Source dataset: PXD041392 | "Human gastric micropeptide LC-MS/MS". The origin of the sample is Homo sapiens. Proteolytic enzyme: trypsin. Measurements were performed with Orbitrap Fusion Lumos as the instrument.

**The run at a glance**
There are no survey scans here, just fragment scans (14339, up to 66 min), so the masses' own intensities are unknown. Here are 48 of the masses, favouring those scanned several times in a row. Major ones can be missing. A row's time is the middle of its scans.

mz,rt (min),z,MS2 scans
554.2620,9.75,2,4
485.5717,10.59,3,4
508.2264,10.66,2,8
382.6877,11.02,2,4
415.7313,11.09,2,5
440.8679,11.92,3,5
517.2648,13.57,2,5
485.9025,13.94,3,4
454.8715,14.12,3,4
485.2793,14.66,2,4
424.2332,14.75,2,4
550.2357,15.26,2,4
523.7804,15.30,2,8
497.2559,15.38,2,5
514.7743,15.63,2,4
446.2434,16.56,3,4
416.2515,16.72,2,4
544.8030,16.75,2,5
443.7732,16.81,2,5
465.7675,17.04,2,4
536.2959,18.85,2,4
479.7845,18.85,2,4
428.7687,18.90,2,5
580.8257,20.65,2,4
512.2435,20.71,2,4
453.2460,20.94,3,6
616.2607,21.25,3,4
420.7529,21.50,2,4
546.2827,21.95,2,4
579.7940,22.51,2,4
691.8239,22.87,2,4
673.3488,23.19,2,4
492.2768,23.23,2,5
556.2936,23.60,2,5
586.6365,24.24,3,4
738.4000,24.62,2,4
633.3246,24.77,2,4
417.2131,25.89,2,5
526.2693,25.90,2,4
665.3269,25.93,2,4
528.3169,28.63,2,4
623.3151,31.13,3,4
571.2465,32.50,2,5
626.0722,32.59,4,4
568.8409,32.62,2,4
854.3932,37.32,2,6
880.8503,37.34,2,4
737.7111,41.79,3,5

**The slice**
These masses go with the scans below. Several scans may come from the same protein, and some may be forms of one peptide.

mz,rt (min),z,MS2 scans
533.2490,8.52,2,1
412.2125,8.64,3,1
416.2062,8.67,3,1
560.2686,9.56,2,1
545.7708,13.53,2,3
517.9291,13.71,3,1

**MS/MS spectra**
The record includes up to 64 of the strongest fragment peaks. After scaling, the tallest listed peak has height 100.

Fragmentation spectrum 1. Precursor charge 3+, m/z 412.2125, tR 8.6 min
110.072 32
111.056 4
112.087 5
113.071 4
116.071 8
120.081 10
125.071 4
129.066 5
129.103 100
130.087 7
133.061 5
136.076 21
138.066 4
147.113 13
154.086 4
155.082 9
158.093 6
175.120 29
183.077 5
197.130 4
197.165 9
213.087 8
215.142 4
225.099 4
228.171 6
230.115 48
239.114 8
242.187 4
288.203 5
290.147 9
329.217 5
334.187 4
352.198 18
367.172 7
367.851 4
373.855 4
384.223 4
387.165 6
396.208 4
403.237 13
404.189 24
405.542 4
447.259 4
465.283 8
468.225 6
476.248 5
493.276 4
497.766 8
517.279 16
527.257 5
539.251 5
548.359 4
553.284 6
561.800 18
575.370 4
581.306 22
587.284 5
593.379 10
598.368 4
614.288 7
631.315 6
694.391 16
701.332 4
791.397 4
Peptide call: KVTM(ox)QNLNDR
Confidence: 99%
From: Keratin, type I cytoskeletal 10 (KRT10, P13645) (or a close relative), a common contaminant
Annotated peaks: 230.12 b4-NH3++ | 175.12 y1 | 404.19 y3 | 517.28 y4 | 290.15 y2 | 614.29 y5-NH3 | 387.17 y3-NH3 | 631.32 y5 | 228.17 b2 | 158.09 y1-NH3 | 112.09 immonium R-NH3 | 329.22 b3 | 587.28 b5-NH3 | 476.25 b4 | 701.33 b6-NH3

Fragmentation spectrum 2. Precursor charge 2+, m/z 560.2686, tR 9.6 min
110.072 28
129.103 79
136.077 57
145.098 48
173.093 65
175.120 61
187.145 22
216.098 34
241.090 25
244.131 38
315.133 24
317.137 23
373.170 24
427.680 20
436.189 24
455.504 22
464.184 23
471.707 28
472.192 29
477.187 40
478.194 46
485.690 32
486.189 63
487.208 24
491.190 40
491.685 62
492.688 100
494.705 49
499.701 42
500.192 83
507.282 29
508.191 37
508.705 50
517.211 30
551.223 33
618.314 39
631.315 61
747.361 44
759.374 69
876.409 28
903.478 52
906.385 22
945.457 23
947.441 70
Peptide call: DKEEGKEER
Confidence: 90%
From: Rab-like protein 6 (RABL6, Q3YEC7)
Annotated peaks: 175.12 y1 | 747.36 y6 | 618.31 y5 | 244.13 b2 | 876.41 y7 | 373.17 b3

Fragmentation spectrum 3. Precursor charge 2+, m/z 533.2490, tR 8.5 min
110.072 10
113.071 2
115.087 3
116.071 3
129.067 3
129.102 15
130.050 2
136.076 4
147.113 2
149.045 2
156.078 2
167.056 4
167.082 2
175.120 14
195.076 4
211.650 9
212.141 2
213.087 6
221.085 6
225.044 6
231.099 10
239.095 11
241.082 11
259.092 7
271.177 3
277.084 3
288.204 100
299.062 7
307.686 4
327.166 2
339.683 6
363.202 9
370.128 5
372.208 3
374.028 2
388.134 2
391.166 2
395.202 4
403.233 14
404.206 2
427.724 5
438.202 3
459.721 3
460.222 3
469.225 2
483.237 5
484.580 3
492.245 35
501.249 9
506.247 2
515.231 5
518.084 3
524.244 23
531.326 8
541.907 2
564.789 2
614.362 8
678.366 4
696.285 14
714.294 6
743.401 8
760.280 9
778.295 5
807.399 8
Peptide call: EEEM(ox)KDLR
Confidence: 99%
From: Keratin, type I cytoskeletal 10 (KRT10, P13645) (or a close relative), a common contaminant
Annotated peaks: 288.20 y2 | 524.24 p-H2O++ | 403.23 y3 | 175.12 y1 | 241.08 b2-H2O | 231.10 a2 | 501.25 p-CH4SO++ | 760.28 b6-H2O | 614.36 y5-CH4SO | 531.33 y4 | 807.40 y6 | 259.09 b2 | 714.29 b6-CH4SO | 339.68 y5++ | 370.13 b3-H2O | 778.30 b6 | 395.20 y6-H2O++ | 307.69 y5-CH4SO++ | 678.37 y5 | 372.21 y6-CH4SO++ | 460.22 y7-NH3++ | 459.72 y7-H2O++ | 277.08 internal-EM(ox) | 271.18 y2-NH3 | 391.17 internal-M(ox)KD | 388.13 b3 | 404.21 y6++

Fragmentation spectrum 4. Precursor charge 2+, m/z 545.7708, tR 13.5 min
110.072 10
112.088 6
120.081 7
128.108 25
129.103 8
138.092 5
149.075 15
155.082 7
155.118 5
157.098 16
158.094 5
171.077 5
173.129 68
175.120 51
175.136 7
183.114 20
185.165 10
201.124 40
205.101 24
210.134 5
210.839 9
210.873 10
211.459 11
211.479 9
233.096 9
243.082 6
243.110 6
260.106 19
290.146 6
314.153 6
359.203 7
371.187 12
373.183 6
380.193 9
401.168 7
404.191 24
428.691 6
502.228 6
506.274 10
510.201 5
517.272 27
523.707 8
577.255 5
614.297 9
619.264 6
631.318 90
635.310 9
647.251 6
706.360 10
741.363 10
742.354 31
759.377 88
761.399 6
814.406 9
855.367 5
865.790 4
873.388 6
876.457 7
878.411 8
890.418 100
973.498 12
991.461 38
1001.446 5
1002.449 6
Relative to scan 1, this peptide measures about 144.09 Da lighter. The peaks in common include scan 1's y1, y2, y3, y4 and y5.
Peptide call: VTMQNLNDR
Confidence: 99%
From: Keratin, type I cytoskeletal 10 (KRT10, P13645) (or a close relative), a common contaminant
Annotated peaks: 890.42 y7 | 631.32 y5 | 759.38 y6 | 173.13 a2 | 175.12 y1 | 201.12 b2 | 991.46 y8 | 742.35 y6-NH3 | 517.27 y4 | 404.19 y3 | 205.10 internal-TM-CO | 183.11 b2-H2O | 260.11 internal-MQ | 371.19 y6-H2O++ | 741.36 y6-H2O | 380.19 y6++ | 233.10 internal-TM | 614.30 y5-NH3 | 290.15 y2 | 873.39 y7-NH3 | 314.15 b3-H2O | 112.09 immonium R-NH3 | 243.11 internal-QN | 158.09 y1-NH3

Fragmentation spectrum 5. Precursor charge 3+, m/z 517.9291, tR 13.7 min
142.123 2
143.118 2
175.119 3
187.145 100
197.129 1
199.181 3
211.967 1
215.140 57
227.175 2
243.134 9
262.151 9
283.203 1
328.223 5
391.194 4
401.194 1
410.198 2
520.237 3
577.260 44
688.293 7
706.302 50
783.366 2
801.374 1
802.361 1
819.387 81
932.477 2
Peptide call: ATYRQLLEGEESR
Confidence: 99%
From: Keratin, type II cytoskeletal 1b (KRT77, Q7Z794) (or a close relative), a common contaminant
Annotated peaks: 819.39 y7 | 215.14 internal-LE-CO | 706.30 y6 | 577.26 y5 | 262.15 y2 | 243.13 internal-LE | 688.29 y6-H2O | 391.19 y3 | 520.24 y4 | 199.18 internal-LL-CO | 175.12 y1 | 410.20 y7++ | 932.48 y8 | 227.18 internal-LL | 802.36 y7-NH3 | 801.37 y7-H2O | 401.19 y7-H2O++

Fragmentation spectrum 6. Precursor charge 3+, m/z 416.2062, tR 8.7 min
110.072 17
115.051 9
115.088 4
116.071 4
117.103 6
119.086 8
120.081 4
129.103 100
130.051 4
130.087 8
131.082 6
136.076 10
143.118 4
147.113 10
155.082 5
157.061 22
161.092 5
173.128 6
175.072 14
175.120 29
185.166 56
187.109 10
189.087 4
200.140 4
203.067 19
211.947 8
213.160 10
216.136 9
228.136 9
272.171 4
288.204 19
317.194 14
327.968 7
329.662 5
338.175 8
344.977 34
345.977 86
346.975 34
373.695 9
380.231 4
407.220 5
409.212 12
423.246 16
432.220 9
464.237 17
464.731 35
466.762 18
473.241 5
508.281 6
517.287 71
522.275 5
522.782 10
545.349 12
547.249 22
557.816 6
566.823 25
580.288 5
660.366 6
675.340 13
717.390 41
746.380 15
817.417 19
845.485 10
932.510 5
Peptide call: LNASDADEGINK
Confidence: 90%
From: Protocadherin alpha-5 (PCDHA5, Q9Y5H7)
Annotated peaks: 129.10 y1-H2O | 746.38 y7 | 675.34 y6 | 147.11 y1 | 373.70 y7++ | 228.14 b2 | 216.14 y4++ | 130.09 y1-NH3 | 338.18 y6++ | 131.08 y2++ | 329.66 y6-NH3++ | 200.14 a2

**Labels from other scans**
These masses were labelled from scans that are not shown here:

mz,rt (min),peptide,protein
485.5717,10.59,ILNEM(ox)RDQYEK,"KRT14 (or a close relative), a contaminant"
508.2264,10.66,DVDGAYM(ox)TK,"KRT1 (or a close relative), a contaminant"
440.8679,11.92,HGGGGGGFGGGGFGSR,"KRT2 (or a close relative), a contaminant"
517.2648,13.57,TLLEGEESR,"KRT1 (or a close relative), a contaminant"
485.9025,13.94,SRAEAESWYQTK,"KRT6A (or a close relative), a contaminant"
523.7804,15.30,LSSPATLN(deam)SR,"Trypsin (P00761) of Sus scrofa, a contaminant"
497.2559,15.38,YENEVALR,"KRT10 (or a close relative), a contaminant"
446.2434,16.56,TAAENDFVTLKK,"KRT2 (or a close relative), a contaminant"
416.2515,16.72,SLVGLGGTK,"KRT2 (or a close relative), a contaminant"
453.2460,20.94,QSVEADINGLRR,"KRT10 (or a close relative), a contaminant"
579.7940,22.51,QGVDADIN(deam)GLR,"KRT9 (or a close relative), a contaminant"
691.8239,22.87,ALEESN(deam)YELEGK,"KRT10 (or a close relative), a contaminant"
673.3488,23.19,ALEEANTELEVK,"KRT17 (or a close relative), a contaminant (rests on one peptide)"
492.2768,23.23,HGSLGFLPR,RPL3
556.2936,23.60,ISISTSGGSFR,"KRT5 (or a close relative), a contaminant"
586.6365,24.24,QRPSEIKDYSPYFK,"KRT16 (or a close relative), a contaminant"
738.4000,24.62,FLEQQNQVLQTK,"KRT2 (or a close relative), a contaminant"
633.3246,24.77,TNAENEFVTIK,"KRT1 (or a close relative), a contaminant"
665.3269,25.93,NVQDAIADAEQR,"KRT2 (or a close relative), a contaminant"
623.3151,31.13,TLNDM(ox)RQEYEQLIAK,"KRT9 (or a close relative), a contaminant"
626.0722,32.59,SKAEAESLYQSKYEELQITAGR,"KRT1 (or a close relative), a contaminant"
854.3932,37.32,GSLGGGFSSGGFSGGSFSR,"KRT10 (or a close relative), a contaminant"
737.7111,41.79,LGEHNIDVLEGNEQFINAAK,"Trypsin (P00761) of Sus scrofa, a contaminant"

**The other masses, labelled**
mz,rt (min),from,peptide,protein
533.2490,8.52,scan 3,EEEM(ox)KDLR,"KRT10 (or a close relative), a contaminant"
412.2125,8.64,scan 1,KVTM(ox)QNLNDR,"KRT10 (or a close relative), a contaminant"
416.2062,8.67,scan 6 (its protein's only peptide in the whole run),LNASDADEGINK,PCDHA5 (rests on one peptide)
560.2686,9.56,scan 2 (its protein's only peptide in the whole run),DKEEGKEER,RABL6 (rests on one peptide)
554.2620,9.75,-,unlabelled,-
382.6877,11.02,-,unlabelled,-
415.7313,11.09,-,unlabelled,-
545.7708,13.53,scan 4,VTMQNLNDR,"KRT10 (or a close relative), a contaminant"
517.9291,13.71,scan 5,ATYRQLLEGEESR,"KRT77 (or a close relative), a contaminant"
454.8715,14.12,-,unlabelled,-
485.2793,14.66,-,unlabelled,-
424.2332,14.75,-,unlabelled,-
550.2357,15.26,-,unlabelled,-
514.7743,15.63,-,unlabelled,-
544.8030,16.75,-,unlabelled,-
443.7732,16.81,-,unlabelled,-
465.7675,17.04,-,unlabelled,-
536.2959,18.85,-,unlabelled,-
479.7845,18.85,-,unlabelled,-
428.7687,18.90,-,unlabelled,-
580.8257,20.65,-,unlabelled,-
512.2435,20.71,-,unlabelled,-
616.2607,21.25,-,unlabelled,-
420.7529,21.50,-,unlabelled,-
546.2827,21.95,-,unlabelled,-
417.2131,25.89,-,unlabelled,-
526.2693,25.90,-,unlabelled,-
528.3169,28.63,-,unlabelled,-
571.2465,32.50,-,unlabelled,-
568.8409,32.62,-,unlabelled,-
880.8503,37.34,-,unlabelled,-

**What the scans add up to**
- Scans 1, 3 and 4: 3 peptides of Keratin, type I cytoskeletal 10 (KRT10, P13645), a common contaminant. These scans cover residues 147-156 and 288-295 of its 584 residues. 2 of the peptides could also come from a close relative.